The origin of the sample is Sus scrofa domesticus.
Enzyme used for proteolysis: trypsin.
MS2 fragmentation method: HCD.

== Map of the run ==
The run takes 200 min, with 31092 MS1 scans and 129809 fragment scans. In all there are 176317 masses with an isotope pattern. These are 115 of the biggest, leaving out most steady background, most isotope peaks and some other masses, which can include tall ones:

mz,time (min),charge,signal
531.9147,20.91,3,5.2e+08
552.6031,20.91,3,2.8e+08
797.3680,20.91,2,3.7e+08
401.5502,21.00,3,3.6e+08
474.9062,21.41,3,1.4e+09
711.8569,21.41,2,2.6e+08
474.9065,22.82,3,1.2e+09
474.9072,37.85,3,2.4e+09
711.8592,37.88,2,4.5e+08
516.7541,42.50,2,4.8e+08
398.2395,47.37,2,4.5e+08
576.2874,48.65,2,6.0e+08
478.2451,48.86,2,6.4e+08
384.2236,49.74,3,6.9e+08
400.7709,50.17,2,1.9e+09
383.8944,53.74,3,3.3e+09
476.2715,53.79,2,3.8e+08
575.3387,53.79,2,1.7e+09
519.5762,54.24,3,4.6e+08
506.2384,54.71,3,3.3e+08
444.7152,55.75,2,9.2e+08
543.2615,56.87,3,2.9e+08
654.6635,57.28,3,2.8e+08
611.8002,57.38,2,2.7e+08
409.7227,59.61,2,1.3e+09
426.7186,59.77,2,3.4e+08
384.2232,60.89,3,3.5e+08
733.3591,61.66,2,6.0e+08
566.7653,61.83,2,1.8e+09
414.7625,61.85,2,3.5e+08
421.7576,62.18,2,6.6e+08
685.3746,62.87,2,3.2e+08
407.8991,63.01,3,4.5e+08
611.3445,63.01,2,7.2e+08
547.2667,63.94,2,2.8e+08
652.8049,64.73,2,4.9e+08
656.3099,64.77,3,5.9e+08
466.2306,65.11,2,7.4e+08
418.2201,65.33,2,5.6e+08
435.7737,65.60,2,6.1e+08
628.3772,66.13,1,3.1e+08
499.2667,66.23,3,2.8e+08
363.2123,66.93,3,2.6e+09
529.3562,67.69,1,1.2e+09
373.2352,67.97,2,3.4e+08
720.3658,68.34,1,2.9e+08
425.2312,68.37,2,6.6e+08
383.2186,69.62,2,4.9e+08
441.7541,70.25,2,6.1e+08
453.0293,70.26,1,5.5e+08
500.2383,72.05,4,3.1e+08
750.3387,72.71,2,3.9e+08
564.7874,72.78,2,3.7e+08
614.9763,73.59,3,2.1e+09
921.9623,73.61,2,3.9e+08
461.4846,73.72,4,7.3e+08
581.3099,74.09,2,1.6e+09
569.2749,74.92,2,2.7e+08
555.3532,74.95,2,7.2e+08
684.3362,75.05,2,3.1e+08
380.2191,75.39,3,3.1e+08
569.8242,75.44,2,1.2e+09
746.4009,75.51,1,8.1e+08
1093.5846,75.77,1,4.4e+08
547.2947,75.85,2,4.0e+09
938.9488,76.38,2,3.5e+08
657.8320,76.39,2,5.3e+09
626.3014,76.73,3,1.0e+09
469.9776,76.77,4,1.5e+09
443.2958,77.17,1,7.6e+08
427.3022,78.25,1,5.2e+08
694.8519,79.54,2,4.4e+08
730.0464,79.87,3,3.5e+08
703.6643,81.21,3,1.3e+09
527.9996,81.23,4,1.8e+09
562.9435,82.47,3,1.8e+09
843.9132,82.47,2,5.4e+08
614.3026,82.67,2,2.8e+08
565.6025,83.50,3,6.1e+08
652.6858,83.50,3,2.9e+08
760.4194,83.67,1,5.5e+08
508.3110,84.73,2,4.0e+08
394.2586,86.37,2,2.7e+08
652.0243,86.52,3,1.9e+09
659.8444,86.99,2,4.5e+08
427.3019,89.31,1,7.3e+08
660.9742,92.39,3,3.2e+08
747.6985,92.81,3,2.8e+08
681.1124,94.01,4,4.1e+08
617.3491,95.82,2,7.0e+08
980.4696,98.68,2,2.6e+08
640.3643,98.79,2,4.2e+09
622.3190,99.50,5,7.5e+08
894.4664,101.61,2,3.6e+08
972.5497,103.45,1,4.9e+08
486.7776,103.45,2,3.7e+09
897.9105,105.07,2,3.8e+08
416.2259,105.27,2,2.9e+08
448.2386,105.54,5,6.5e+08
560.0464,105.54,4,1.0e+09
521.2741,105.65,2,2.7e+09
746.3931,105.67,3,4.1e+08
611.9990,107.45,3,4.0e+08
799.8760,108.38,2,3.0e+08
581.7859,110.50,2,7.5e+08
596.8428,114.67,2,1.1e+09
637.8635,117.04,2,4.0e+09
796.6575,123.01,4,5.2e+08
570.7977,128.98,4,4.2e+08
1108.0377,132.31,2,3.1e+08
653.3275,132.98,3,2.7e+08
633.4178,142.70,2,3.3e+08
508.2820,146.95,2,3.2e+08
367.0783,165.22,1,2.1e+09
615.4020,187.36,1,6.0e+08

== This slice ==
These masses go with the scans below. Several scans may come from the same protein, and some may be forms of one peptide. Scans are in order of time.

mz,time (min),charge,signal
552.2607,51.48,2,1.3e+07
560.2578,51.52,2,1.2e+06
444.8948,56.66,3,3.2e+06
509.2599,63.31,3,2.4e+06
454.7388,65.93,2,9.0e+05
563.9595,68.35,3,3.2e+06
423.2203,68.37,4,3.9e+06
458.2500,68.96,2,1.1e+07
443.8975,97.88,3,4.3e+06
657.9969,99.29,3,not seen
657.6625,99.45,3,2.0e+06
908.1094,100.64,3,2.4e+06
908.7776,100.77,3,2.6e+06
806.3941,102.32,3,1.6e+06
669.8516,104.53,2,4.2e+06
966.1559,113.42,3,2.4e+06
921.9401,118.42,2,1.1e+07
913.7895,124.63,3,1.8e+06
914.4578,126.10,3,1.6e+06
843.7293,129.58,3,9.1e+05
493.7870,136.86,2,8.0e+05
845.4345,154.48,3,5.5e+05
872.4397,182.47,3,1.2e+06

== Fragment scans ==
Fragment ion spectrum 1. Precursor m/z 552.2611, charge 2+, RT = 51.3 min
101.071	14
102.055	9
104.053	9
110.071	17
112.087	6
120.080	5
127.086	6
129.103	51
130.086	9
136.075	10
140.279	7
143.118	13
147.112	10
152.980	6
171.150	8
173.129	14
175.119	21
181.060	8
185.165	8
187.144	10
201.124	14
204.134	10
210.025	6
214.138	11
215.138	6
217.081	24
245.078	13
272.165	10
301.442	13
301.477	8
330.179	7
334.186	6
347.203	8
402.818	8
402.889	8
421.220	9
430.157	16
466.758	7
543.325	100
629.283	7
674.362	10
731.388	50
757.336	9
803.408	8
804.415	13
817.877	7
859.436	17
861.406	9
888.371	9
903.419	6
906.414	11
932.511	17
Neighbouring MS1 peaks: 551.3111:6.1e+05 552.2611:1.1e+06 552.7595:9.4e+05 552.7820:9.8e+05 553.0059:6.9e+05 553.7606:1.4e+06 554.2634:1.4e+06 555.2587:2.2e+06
Interpreted peaks: 101.071 (imm(Q)); 102.055 (imm(E)); 104.053 (imm(M)); 112.087 (imm(R-NH3)); 173.129 (int(VT-CO)); 175.119 (y_1); 201.124 (int(VT)); 217.081 (a_2); 245.078 (b_2); 272.165 (y_5²⁺); 330.179 (y_3-NH3); 347.203 (y_3); 421.220 (y_8-H2O²⁺); 430.157 (b_4); 543.325 (y_5); 674.362 (y_6); 731.388 (y_7); 859.436 (y_8)
Candidates, best first:
  DEQGMPVTAR [99%]
Source protein: Peroxiredoxin-6 (PRDX6, Q9TSX9)

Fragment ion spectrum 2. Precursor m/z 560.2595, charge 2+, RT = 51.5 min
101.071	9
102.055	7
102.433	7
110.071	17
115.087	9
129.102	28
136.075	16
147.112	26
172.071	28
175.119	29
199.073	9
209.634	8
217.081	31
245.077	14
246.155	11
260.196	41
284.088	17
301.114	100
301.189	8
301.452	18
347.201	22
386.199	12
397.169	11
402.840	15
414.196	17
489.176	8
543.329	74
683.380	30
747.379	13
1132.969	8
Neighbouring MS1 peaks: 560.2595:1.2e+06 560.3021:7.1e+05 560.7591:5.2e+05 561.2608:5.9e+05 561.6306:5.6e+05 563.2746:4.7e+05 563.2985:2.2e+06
Relative to scan 1, this peptide measures about 16.00 Da heavier. Recurring here: scan 1's b_2, y_1, y_3 and y_5. Shifted by that mass: scan 1's y_7 to 747.379.
Interpreted peaks: 101.071 (imm(Q)); 102.055 (imm(E)); 175.119 (y_1); 217.081 (a_2); 245.077 (b_2); 246.155 (y_2); 347.201 (y_3); 543.329 (y_5); 683.380 (y_7-CH4SO); 747.379 (y_7)
Candidates, best first:
  DEQGM[Oxidation]PVTAR [99%]
Source protein: Peroxiredoxin-6 (PRDX6, Q9TSX9)

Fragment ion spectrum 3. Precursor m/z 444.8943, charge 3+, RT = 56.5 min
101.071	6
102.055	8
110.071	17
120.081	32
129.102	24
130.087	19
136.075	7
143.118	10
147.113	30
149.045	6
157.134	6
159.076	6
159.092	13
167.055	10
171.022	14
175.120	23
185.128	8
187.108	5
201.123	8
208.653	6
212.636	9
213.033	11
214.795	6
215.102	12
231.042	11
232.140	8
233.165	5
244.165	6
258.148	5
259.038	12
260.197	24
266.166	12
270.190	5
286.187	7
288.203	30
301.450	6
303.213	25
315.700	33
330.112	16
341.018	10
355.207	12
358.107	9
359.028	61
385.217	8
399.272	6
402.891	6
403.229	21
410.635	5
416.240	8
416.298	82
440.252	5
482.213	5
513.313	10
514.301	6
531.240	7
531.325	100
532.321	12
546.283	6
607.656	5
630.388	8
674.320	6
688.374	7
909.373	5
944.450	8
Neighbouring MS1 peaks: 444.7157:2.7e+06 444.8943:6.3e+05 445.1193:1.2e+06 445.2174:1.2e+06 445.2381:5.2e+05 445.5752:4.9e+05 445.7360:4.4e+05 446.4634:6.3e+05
Interpreted peaks: 102.055 (imm(E)); 175.120 (y_1); 208.653 (y_3²⁺); 266.166 (y_4²⁺); 286.187 (y_2-NH3); 303.213 (y_2); 399.272 (y_3-NH3); 416.298 (y_3); 513.313 (y_4-H2O); 514.301 (y_4-NH3); 531.325 (y_4)
Candidates, best first:
  ARASNEDGDIKR via the M+1 peak [35%]
  other [65%]
Source protein: SUMO-activating enzyme subunit 2 (A0A8D2BIX1), if the peptide is right

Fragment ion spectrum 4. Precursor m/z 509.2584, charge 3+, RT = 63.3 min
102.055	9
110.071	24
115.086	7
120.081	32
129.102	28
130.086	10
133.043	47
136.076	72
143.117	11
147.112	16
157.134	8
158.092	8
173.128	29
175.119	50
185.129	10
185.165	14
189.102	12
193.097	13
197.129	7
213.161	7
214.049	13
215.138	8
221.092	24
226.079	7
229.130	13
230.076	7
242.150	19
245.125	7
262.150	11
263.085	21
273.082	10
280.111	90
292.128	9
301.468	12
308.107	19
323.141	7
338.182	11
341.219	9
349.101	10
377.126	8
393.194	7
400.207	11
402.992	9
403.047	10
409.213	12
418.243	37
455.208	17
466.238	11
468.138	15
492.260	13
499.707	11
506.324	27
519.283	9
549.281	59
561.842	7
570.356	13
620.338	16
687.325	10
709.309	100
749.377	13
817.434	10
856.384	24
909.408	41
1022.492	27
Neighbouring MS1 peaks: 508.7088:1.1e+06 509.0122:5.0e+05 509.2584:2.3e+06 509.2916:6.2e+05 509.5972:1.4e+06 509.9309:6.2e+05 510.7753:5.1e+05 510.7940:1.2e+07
Interpreted peaks: 102.055 (imm(E)); 129.102 (y_1-H2O); 130.086 (y_1-NH3); 133.043 (imm(C(cam))); 136.076 (imm(Y)); 147.112 (y_1); 193.097 (a_2); 221.092 (b_2); 242.150 (int(GAL)); 292.128 (b_3); 341.219 (int(GALV)); 455.208 (y_7²⁺); 519.283 (y_4); 620.338 (y_5); 749.377 (y_6); 909.408 (y_7); 1022.492 (y_8)
Candidates, best first:
  YGALVIC[Carbamidomethyl]ETSERK [99%]
Source protein: Elongation factor Ts, mitochondrial (TSFM, A0A8D1KUS8)
Looks chimeric with: C[Carbamidomethyl]FC[Carbamidomethyl]MGVSR [z=2] - 175.119 (y_1); 262.150 (y_2); 308.107 (b_2); 418.243 (y_4); 468.138 (b_3); 549.281 (y_5); 709.309 (y_6); 856.384 (y_7)

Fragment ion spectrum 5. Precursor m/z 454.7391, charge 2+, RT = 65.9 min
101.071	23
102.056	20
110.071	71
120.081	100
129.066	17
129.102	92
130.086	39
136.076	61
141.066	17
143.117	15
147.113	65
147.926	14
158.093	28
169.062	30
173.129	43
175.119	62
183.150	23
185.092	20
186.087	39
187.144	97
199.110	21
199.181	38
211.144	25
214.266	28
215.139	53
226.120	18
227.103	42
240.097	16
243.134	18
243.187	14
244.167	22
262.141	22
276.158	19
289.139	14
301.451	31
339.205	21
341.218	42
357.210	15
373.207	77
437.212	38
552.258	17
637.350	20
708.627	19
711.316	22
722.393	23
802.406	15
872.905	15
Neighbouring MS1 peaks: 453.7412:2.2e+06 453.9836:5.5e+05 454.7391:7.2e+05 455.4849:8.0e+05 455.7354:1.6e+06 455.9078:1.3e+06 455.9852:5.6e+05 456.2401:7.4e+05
Interpreted peaks: no ion series assigned
Candidates, best first: unknown

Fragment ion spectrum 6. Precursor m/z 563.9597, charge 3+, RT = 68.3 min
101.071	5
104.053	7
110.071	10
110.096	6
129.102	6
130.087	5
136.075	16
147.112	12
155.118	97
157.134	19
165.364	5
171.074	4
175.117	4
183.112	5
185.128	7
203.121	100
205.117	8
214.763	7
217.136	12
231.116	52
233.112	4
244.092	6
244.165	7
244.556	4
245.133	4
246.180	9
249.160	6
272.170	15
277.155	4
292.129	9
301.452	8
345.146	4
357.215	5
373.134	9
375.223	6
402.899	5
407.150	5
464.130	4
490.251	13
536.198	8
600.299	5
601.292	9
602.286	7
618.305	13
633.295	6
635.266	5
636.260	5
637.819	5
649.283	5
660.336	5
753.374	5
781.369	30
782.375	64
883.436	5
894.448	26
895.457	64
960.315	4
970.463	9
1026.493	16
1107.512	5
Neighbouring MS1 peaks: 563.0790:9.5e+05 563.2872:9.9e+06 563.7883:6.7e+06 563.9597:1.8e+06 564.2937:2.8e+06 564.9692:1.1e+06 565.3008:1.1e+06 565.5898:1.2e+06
Interpreted peaks: 101.071 (imm(Q)); 110.071 (imm(H)); 157.134 (a_2); 175.117 (y_1); 185.128 (b_2); 633.295 (y_5); 660.336 (y_11²⁺); 753.374 (y_13²⁺); 883.436 (y_7); 970.463 (y_8); 1107.512 (y_9)
Candidates, best first:
  ALADLVHSHIQSNER [90%]
Source protein: Ferrochelatase (FECH, D0G7F9)

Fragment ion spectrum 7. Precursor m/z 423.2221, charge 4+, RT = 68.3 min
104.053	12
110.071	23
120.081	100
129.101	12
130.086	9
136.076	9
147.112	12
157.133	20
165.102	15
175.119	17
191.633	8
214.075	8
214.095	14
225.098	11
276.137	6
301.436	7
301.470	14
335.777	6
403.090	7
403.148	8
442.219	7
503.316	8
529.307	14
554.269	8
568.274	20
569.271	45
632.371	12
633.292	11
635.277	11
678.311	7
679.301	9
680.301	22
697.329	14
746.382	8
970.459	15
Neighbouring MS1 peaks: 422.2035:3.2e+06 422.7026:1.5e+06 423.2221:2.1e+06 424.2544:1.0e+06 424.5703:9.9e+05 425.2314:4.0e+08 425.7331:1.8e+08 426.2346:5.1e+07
The same neutral mass as scan 6, at another charge and at about the same time. Recurring here: that scan's y_1, y_5 and y_8.
Interpreted peaks: 110.071 (imm(H)); 157.133 (a_2); 175.119 (y_1); 442.219 (y_7²⁺); 554.269 (y_9²⁺); 633.292 (y_5); 746.382 (y_6); 970.459 (y_8)
Candidates, best first:
  ALADLVHSHIQSNER [90%]
Source protein: Ferrochelatase (FECH, D0G7F9)

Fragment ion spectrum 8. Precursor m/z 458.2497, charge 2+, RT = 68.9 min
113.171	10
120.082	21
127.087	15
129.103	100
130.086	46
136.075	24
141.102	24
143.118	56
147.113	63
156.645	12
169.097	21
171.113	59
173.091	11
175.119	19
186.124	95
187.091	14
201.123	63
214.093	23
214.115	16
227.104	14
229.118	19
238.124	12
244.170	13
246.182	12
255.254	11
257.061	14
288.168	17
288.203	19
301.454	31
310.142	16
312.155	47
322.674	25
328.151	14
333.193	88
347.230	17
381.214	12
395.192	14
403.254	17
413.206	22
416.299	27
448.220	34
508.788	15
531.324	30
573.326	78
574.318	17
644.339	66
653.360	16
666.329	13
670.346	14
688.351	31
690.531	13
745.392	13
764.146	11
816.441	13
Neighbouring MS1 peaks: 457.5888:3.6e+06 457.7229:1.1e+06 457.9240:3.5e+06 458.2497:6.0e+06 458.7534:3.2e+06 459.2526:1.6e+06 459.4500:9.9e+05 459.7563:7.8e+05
Interpreted peaks: 129.103 (y_1-H2O); 130.086 (y_1-NH3); 143.118 (a_2); 147.113 (y_1); 171.113 (b_2); 312.155 (int(PVD)); 322.674 (y_5²⁺); 333.193 (y_2); 413.206 (int(TPVD)); 448.220 (y_3); 644.339 (y_5); 745.392 (y_6)
Candidates, best first:
  VATPVDWK [99%]
Source protein: Peroxiredoxin-6 (PRDX6, Q9TSX9)

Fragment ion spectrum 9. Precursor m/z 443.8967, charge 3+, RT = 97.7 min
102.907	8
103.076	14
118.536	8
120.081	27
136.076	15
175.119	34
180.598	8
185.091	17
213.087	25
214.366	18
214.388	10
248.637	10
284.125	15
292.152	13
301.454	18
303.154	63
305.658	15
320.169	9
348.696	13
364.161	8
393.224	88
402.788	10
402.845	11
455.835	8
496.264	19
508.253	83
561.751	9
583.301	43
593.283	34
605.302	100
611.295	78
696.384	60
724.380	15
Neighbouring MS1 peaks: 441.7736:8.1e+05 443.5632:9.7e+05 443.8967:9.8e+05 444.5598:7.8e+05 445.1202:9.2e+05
Interpreted peaks: 120.081 (imm(F)); 136.076 (imm(Y)); 175.119 (y_1); 185.091 (int(PD-CO)); 213.087 (int(PD)); 284.125 (int(PDA)); 303.154 (y_5²⁺); 320.169 (b_2); 393.224 (y_3); 508.253 (y_4); 583.301 (y_10²⁺); 593.283 (b_5-H2O); 605.302 (y_5); 611.295 (b_5); 696.384 (a_6); 724.380 (b_6)
Candidates, best first:
  YRGFSIPDAFR via the M+1 peak [99%]
Source protein: Chloride intracellular channel protein (CLIC1, A0A0B8S0A2)

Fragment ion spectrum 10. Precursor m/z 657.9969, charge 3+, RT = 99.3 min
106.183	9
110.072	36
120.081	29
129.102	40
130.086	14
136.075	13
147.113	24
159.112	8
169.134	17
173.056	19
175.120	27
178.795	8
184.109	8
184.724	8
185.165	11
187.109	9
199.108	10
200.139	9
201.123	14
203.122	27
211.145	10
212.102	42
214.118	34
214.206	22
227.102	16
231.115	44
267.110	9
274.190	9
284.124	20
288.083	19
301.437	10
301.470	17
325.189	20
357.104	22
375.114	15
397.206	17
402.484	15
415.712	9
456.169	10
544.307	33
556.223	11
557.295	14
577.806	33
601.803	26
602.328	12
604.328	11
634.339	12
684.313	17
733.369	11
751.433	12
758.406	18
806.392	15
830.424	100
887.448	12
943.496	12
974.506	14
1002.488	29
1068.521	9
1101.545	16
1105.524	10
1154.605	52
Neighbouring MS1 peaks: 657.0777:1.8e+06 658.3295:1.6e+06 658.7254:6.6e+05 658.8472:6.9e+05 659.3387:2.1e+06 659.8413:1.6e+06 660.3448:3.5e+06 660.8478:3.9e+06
Interpreted peaks: 129.102 (y_1-H2O); 130.086 (y_1-NH3); 147.113 (y_1); 173.056 (b_2); 288.083 (b_3); 325.189 (int(LPN)); 357.104 (b_4-H2O); 375.114 (b_4); 415.712 (y_7²⁺); 456.169 (b_5-H2O); 556.223 (int(PEEEA)); 577.806 (y_10²⁺); 604.328 (y_5); 634.339 (y_11²⁺); 733.369 (y_6); 830.424 (y_7); 943.496 (y_8); 1154.605 (y_10)
Candidates, best first:
  N[Deamidated]GDSVMVLPNIPEEEAKK via the M+1 peak [90%]
Source protein: Peroxiredoxin-6 (PRDX6, Q9TSX9)

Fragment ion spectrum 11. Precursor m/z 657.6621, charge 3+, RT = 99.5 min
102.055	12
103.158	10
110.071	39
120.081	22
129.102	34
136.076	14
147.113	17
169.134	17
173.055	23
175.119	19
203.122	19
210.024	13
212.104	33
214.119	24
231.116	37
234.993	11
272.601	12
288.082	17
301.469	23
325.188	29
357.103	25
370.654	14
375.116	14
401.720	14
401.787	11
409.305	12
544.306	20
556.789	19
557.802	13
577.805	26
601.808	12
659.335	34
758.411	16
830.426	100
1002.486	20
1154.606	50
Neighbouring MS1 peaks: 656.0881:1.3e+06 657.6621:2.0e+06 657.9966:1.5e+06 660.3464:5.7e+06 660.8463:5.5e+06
Interpreted peaks: 102.055 (imm(E)); 129.102 (y_1-H2O); 147.113 (y_1); 173.055 (b_2); 288.082 (b_3); 325.188 (int(LPN)); 357.103 (b_4-H2O); 375.116 (b_4); 577.805 (y_10²⁺); 830.426 (y_7); 1154.606 (y_10)
Candidates, best first:
  N[Deamidated]GDSVMVLPNIPEEEAKK [90%]
Source protein: Peroxiredoxin-6 (PRDX6, Q9TSX9)

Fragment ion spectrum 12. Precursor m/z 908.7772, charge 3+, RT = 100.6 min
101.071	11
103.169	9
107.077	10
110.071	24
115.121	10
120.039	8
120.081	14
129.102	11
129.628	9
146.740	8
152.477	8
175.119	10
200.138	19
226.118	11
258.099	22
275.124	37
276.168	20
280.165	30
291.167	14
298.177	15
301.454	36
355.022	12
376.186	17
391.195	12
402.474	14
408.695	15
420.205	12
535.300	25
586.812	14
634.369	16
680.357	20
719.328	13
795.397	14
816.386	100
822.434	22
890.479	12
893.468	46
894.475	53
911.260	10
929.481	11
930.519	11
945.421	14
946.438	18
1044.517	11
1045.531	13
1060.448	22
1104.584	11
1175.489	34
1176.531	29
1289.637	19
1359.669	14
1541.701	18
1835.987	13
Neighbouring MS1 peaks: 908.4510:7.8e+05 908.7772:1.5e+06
Interpreted peaks: 101.071 (imm(Q)); 110.071 (imm(H)); 175.119 (y_1); 276.168 (y_2); 280.165 (int(PLS-H2O)); 298.177 (int(PLS)); 408.695 (y_8²⁺); 535.300 (b_5); 586.812 (b_12-H2O²⁺); 634.369 (b_6); 719.328 (y_7); 816.386 (y_8); 822.434 (b_8); 893.468 (b_9); 894.475 (b_9+i); 945.421 (y_9); 1060.448 (y_10); 1175.489 (y_11)
Candidates, best first:
  LGQHVVGMAPLSVGSLDDEPGGEAETR via the M+3 peak [90%]
Source protein: Elongation factor Ts, mitochondrial (TSFM, A0A8D1KUS8)

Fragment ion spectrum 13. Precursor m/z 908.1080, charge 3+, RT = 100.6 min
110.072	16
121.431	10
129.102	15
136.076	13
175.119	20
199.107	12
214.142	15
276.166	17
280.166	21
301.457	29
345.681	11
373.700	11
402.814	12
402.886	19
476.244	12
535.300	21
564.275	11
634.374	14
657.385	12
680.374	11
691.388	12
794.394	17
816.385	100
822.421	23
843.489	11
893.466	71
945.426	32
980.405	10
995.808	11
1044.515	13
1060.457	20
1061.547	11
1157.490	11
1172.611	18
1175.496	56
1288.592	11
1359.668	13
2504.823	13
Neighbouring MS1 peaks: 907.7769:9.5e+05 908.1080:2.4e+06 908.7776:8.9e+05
Interpreted peaks: 110.072 (imm(H)); 175.119 (y_1); 276.166 (y_2); 476.244 (y_4); 535.300 (b_5); 634.374 (b_6); 691.388 (b_7); 816.385 (y_8); 822.421 (b_8); 893.466 (b_9); 945.426 (y_9); 1060.457 (y_10); 1172.611 (b_12-H2O); 1175.496 (y_11)
Candidates, best first:
  LGQHVVGMAPLSVGSLDDEPGGEAETR via the M+1 peak [90%]
Source protein: Elongation factor Ts, mitochondrial (TSFM, A0A8D1KUS8)

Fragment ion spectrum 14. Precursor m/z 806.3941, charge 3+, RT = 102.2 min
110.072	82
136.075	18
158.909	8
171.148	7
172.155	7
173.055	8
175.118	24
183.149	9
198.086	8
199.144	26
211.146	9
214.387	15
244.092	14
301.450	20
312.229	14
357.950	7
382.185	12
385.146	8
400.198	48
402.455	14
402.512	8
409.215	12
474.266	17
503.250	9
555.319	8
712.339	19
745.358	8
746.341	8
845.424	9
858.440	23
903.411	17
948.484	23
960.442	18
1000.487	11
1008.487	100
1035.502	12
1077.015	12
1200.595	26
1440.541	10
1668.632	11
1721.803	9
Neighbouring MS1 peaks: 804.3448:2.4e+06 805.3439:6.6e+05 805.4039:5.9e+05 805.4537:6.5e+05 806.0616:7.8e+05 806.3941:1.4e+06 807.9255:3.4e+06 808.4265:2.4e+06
Interpreted peaks: 110.072 (imm(H)); 136.075 (imm(Y)); 173.055 (int(DG)); 175.118 (y_1); 183.149 (int(PL-CO)); 211.146 (int(PL)); 382.185 (b_3-H2O); 400.198 (b_3); 474.266 (y_4); 903.411 (y_15²⁺); 1008.487 (y_17²⁺); 1077.015 (y_18²⁺)
Candidates, best first:
  YVHPLTEEAIQEMERDGLER via the M+2 peak [90%]
Source protein: Ferrochelatase (FECH, D0G7F9)

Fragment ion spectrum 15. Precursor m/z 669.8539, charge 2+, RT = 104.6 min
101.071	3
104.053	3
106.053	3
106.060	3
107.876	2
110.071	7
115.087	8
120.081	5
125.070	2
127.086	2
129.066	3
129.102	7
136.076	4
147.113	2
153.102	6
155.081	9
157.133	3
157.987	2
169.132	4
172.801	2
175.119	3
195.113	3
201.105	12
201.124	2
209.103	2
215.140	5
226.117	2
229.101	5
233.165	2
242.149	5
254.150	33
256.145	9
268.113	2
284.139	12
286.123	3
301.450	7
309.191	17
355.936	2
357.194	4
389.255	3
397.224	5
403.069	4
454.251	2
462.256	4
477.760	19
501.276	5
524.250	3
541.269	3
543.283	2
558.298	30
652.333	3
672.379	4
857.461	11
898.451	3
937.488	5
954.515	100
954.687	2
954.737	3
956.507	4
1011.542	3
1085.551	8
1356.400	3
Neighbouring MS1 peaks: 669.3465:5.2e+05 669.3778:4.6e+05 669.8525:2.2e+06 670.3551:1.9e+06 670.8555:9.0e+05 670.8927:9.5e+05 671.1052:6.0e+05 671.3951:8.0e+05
Interpreted peaks: 101.071 (imm(Q)); 104.053 (imm(M)); 127.086 (int(GP-CO)); 129.102 (a_2); 155.081 (int(GP)); 175.119 (y_1); 201.105 (int(PM-CO)); 226.117 (int(PQ)); 229.101 (int(PM)); 254.150 (b_3); 256.145 (int(PW-CO)); 284.139 (int(PW)); 286.123 (int(GPM)); 357.194 (int(WLG)); 397.224 (int(PWL)); 477.760 (y_8²⁺); 501.276 (y_4); 541.269 (y_5-NH3); 543.283 (y_9²⁺); 558.298 (y_5); 857.461 (y_7); 937.488 (y_8-NH3); 954.515 (y_8); 1085.551 (y_9)
Candidates, best first:
  VGPMPWLGPQTR [99%]
Source protein: Ferrochelatase (FECH, D0G7F9)

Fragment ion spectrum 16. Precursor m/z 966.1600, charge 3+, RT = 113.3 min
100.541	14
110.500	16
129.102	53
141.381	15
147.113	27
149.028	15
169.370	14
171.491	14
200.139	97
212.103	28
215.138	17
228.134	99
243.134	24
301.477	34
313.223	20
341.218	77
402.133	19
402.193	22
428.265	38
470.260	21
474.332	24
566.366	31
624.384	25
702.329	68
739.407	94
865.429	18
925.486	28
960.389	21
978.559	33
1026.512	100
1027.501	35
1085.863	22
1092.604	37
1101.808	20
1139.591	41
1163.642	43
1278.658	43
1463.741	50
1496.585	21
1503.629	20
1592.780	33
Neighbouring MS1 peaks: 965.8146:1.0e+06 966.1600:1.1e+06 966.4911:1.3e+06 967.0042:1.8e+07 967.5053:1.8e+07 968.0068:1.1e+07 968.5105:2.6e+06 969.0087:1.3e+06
Interpreted peaks: 129.102 (y_1-H2O); 147.113 (y_1); 200.139 (y_2-H2O); 428.265 (b_4); 624.384 (b_6); 702.329 (y_6); 739.407 (b_7); 925.486 (b_8); 1026.512 (y_9); 1139.591 (y_10)
Candidates, best first:
  RVATPVDWKN[Deamidated]GDSVMVLPNIPEEEAK via the M+1 peak [60%]
  RVATPVDWKNGDSVMVLPNIPEEEAK via the M+2 peak [25%]
Source protein: Peroxiredoxin-6 (PRDX6, Q9TSX9)

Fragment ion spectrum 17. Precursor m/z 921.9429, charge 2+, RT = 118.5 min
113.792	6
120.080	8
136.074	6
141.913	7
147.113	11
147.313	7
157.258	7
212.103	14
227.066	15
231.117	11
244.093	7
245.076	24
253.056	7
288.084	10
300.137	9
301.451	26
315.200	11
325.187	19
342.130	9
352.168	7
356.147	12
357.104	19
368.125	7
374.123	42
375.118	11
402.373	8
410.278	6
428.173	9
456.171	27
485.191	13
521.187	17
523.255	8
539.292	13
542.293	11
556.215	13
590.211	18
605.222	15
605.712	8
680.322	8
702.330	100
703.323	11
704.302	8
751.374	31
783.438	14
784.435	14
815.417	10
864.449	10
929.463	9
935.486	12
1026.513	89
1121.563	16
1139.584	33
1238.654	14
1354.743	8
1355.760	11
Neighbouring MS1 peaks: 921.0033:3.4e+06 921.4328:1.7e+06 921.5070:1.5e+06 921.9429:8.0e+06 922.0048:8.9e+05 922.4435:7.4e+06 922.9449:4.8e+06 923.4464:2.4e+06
Against scan 11, the neutral mass is about 128.09 Da lighter. Recurring here: scan 11's b_3, b_4 and y_1. Shifted by that mass: that scan's y_7 to 702.330 (y_6 here), y_10 to 1026.513 (y_9 here).
Interpreted peaks: 147.113 (y_1); 212.103 (int(PN)); 231.117 (int(VM)); 288.084 (b_3); 325.187 (int(LPN)); 356.147 (int(PEE)); 357.104 (b_4-H2O); 375.118 (b_4); 456.171 (b_5-H2O); 485.191 (int(PEEE)); 605.222 (b_6); 702.330 (y_6); 704.302 (b_7); 815.417 (y_7); 929.463 (y_8); 1026.513 (y_9); 1121.563 (y_10-H2O); 1139.584 (y_10); 1238.654 (y_11)
Candidates, best first:
  N[Deamidated]GDSVMVLPNIPEEEAK [98%]
Source protein: Peroxiredoxin-6 (PRDX6, Q9TSX9)

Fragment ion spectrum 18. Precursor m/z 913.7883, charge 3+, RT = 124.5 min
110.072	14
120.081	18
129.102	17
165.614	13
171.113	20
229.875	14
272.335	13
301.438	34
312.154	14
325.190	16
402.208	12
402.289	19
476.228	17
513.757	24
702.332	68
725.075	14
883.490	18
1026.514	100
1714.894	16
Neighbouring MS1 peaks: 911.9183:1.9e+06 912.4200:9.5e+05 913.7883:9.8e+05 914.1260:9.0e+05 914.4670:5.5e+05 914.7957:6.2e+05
Interpreted peaks: 129.102 (y_1-H2O); 171.113 (b_2); 312.154 (int(PVD)); 476.228 (y_4); 513.757 (y_9²⁺); 702.332 (y_6); 1026.514 (y_9)
Candidates, best first:
  VATPVDWKN[Deamidated]GDSVMVLPNIPEEEAK [60%]
  other [40%]
Source protein: Peroxiredoxin-6 (PRDX6, Q9TSX9), if the peptide is right

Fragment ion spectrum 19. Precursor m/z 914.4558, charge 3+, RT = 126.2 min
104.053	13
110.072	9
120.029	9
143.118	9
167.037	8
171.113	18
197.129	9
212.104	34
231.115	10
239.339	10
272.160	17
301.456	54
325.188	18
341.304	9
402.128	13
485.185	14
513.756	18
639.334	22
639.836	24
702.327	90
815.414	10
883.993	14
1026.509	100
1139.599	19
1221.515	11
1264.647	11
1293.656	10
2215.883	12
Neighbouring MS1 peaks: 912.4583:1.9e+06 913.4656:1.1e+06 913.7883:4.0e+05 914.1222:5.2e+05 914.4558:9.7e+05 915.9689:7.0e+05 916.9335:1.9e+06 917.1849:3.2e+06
Interpreted peaks: 104.053 (imm(M)); 143.118 (a_2); 171.113 (b_2); 197.129 (int(PV)); 212.104 (int(PN)); 231.115 (int(VM)); 272.160 (b_3); 325.188 (int(LPN)); 485.185 (int(PEEE)); 513.756 (y_9²⁺); 702.327 (y_6); 815.414 (y_7); 1026.509 (y_9); 1139.599 (y_10)
Candidates, best first:
  VATPVDWKN[Deamidated]GDSVMVLPNIPEEEAK via the M+2 peak [90%]
Source protein: Peroxiredoxin-6 (PRDX6, Q9TSX9)

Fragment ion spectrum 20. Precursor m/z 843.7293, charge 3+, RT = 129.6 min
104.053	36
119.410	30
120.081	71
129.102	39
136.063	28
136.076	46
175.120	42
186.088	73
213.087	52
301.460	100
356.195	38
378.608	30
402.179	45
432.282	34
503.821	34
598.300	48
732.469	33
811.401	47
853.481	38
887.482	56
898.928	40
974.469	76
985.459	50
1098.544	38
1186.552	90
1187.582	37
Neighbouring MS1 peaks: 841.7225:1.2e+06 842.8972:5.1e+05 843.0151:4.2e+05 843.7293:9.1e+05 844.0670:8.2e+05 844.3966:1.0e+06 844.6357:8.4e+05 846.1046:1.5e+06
Interpreted peaks: 104.053 (imm(M)); 120.081 (imm(F)); 136.076 (imm(Y)); 175.120 (y_1); 186.088 (b_2); 213.087 (int(PD)); 598.300 (y_4); 811.401 (y_6); 974.469 (y_7); 985.459 (b_9); 1098.544 (b_10); 1186.552 (y_9)
Candidates, best first:
  ANIIAYHDSIMNPDYNVEFFR [90%]
Source protein: SUMO-activating enzyme subunit 2 (A0A8D2BIX1)

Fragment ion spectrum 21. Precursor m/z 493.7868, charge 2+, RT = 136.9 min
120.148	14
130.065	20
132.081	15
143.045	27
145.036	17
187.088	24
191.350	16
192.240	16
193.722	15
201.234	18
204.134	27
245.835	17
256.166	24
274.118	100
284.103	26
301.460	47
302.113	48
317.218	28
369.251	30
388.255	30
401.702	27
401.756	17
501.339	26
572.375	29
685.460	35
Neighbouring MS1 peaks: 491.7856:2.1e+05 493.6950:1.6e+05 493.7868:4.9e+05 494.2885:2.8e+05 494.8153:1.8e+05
Interpreted peaks: 204.134 (y_2); 256.166 (int(ALA)); 274.118 (a_2); 284.103 (b_2-H2O); 302.113 (b_2); 317.218 (y_3); 369.251 (int(LALA)); 388.255 (y_4); 501.339 (y_5); 572.375 (y_6); 685.460 (y_7)
Candidates, best first:
  DWLALAIGK [99%]
Source protein: Elongation factor Ts, mitochondrial (TSFM, A0A8D1KUS8)

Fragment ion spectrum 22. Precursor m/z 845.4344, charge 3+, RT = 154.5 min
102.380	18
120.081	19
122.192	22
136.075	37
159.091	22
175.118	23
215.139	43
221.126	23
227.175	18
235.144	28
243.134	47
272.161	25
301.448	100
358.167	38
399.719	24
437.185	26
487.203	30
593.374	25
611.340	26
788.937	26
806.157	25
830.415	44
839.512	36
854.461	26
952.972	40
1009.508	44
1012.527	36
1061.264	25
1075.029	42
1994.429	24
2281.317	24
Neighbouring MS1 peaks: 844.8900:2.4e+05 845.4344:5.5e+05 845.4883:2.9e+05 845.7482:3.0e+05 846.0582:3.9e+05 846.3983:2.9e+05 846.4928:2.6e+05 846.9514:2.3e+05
Interpreted peaks: 120.081 (imm(F)); 175.118 (y_1); 272.161 (b_3); 830.415 (y_15²⁺); 952.972 (y_17²⁺); 1009.508 (y_18²⁺); 1075.029 (y_19²⁺)
Candidates, best first:
  TGILMLNMGGPETVGEVQDFLRR via the M+1 peak [90%]
Source protein: Ferrochelatase (FECH, D0G7F9)

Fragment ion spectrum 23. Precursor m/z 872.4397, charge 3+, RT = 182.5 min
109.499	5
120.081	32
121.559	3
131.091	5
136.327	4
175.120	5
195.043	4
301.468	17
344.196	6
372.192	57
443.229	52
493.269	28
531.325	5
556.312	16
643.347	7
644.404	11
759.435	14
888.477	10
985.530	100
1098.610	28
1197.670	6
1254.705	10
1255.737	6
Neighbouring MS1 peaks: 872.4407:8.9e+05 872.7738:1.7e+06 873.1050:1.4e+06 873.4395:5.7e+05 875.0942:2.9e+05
Interpreted peaks: 120.081 (imm(F)); 175.120 (y_1); 344.196 (a_3); 372.192 (b_3); 443.229 (b_4); 493.269 (y_9²⁺); 531.325 (y_5); 556.312 (b_5); 643.347 (b_6); 644.404 (y_6); 759.435 (y_7); 888.477 (y_8); 985.530 (y_9); 1098.610 (y_10); 1197.670 (y_11); 1254.705 (y_12)
Candidates, best first:
  [Gln->pyro-Glu]-QLFALSC[Carbamidomethyl]TAEEQGVLPEDLSGVIR [99%]
Source protein: Guanine nucleotide-binding protein G(i) subunit alpha-2 (GNAI2, Q06AS6)

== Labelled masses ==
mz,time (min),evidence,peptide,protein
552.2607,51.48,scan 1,DEQGMPVTAR,PRDX6
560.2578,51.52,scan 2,DEQGM[Oxidation]PVTAR,PRDX6
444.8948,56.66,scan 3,ARASNEDGDIKR via the M+1 peak (only a guess),"SUMO-activating enzyme subunit 2 (A0A8D2BIX1), if the peptide is right"
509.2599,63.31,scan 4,YGALVIC[Carbamidomethyl]ETSERK,TSFM
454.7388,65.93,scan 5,not assigned,-
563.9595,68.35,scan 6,ALADLVHSHIQSNER,FECH
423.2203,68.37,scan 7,ALADLVHSHIQSNER,FECH
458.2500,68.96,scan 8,VATPVDWK,PRDX6
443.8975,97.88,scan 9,YRGFSIPDAFR via the M+1 peak,CLIC1
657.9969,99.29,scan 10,N[Deamidated]GDSVMVLPNIPEEEAKK via the M+1 peak,PRDX6
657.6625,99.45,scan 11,N[Deamidated]GDSVMVLPNIPEEEAKK,PRDX6
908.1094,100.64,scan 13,LGQHVVGMAPLSVGSLDDEPGGEAETR via the M+1 peak,TSFM
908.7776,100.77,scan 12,LGQHVVGMAPLSVGSLDDEPGGEAETR via the M+3 peak,TSFM
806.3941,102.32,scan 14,YVHPLTEEAIQEMERDGLER via the M+2 peak,FECH
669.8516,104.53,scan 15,VGPMPWLGPQTR,FECH
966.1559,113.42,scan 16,RVATPVDWKN[Deamidated]GDSVMVLPNIPEEEAK via the M+1 peak (uncertain),PRDX6
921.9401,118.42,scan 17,N[Deamidated]GDSVMVLPNIPEEEAK,PRDX6
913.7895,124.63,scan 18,VATPVDWKN[Deamidated]GDSVMVLPNIPEEEAK (uncertain),"PRDX6, if the peptide is right"
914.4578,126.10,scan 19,VATPVDWKN[Deamidated]GDSVMVLPNIPEEEAK via the M+2 peak,PRDX6
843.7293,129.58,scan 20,ANIIAYHDSIMNPDYNVEFFR,SUMO-activating enzyme subunit 2 (A0A8D2BIX1)
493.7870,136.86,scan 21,DWLALAIGK,TSFM
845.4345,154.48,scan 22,TGILMLNMGGPETVGEVQDFLRR via the M+1 peak,FECH
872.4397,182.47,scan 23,[Gln->pyro-Glu]-QLFALSC[Carbamidomethyl]TAEEQGVLPEDLSGVIR,GNAI2

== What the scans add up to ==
- Scans 1, 2, 8, 10, 11, 16, 17 and 19: 6 peptides of Peroxiredoxin-6 (PRDX6, Q9TSX9). These scans cover residues 123-132 and 174-200 of its 224 residues. Scan 18 may belong here too.
- Scans 4, 12, 13 and 21: 3 peptides of Elongation factor Ts, mitochondrial (TSFM, A0A8D1KUS8). These scans cover residues 242-250, 292-304 and 314-340 of its 383 residues.
- Scans 6, 7, 14, 15 and 22: 4 peptides of Ferrochelatase (FECH, D0G7F9). These scans cover residues 67-89, 163-182, 303-314 and 378-392 of its 421 residues.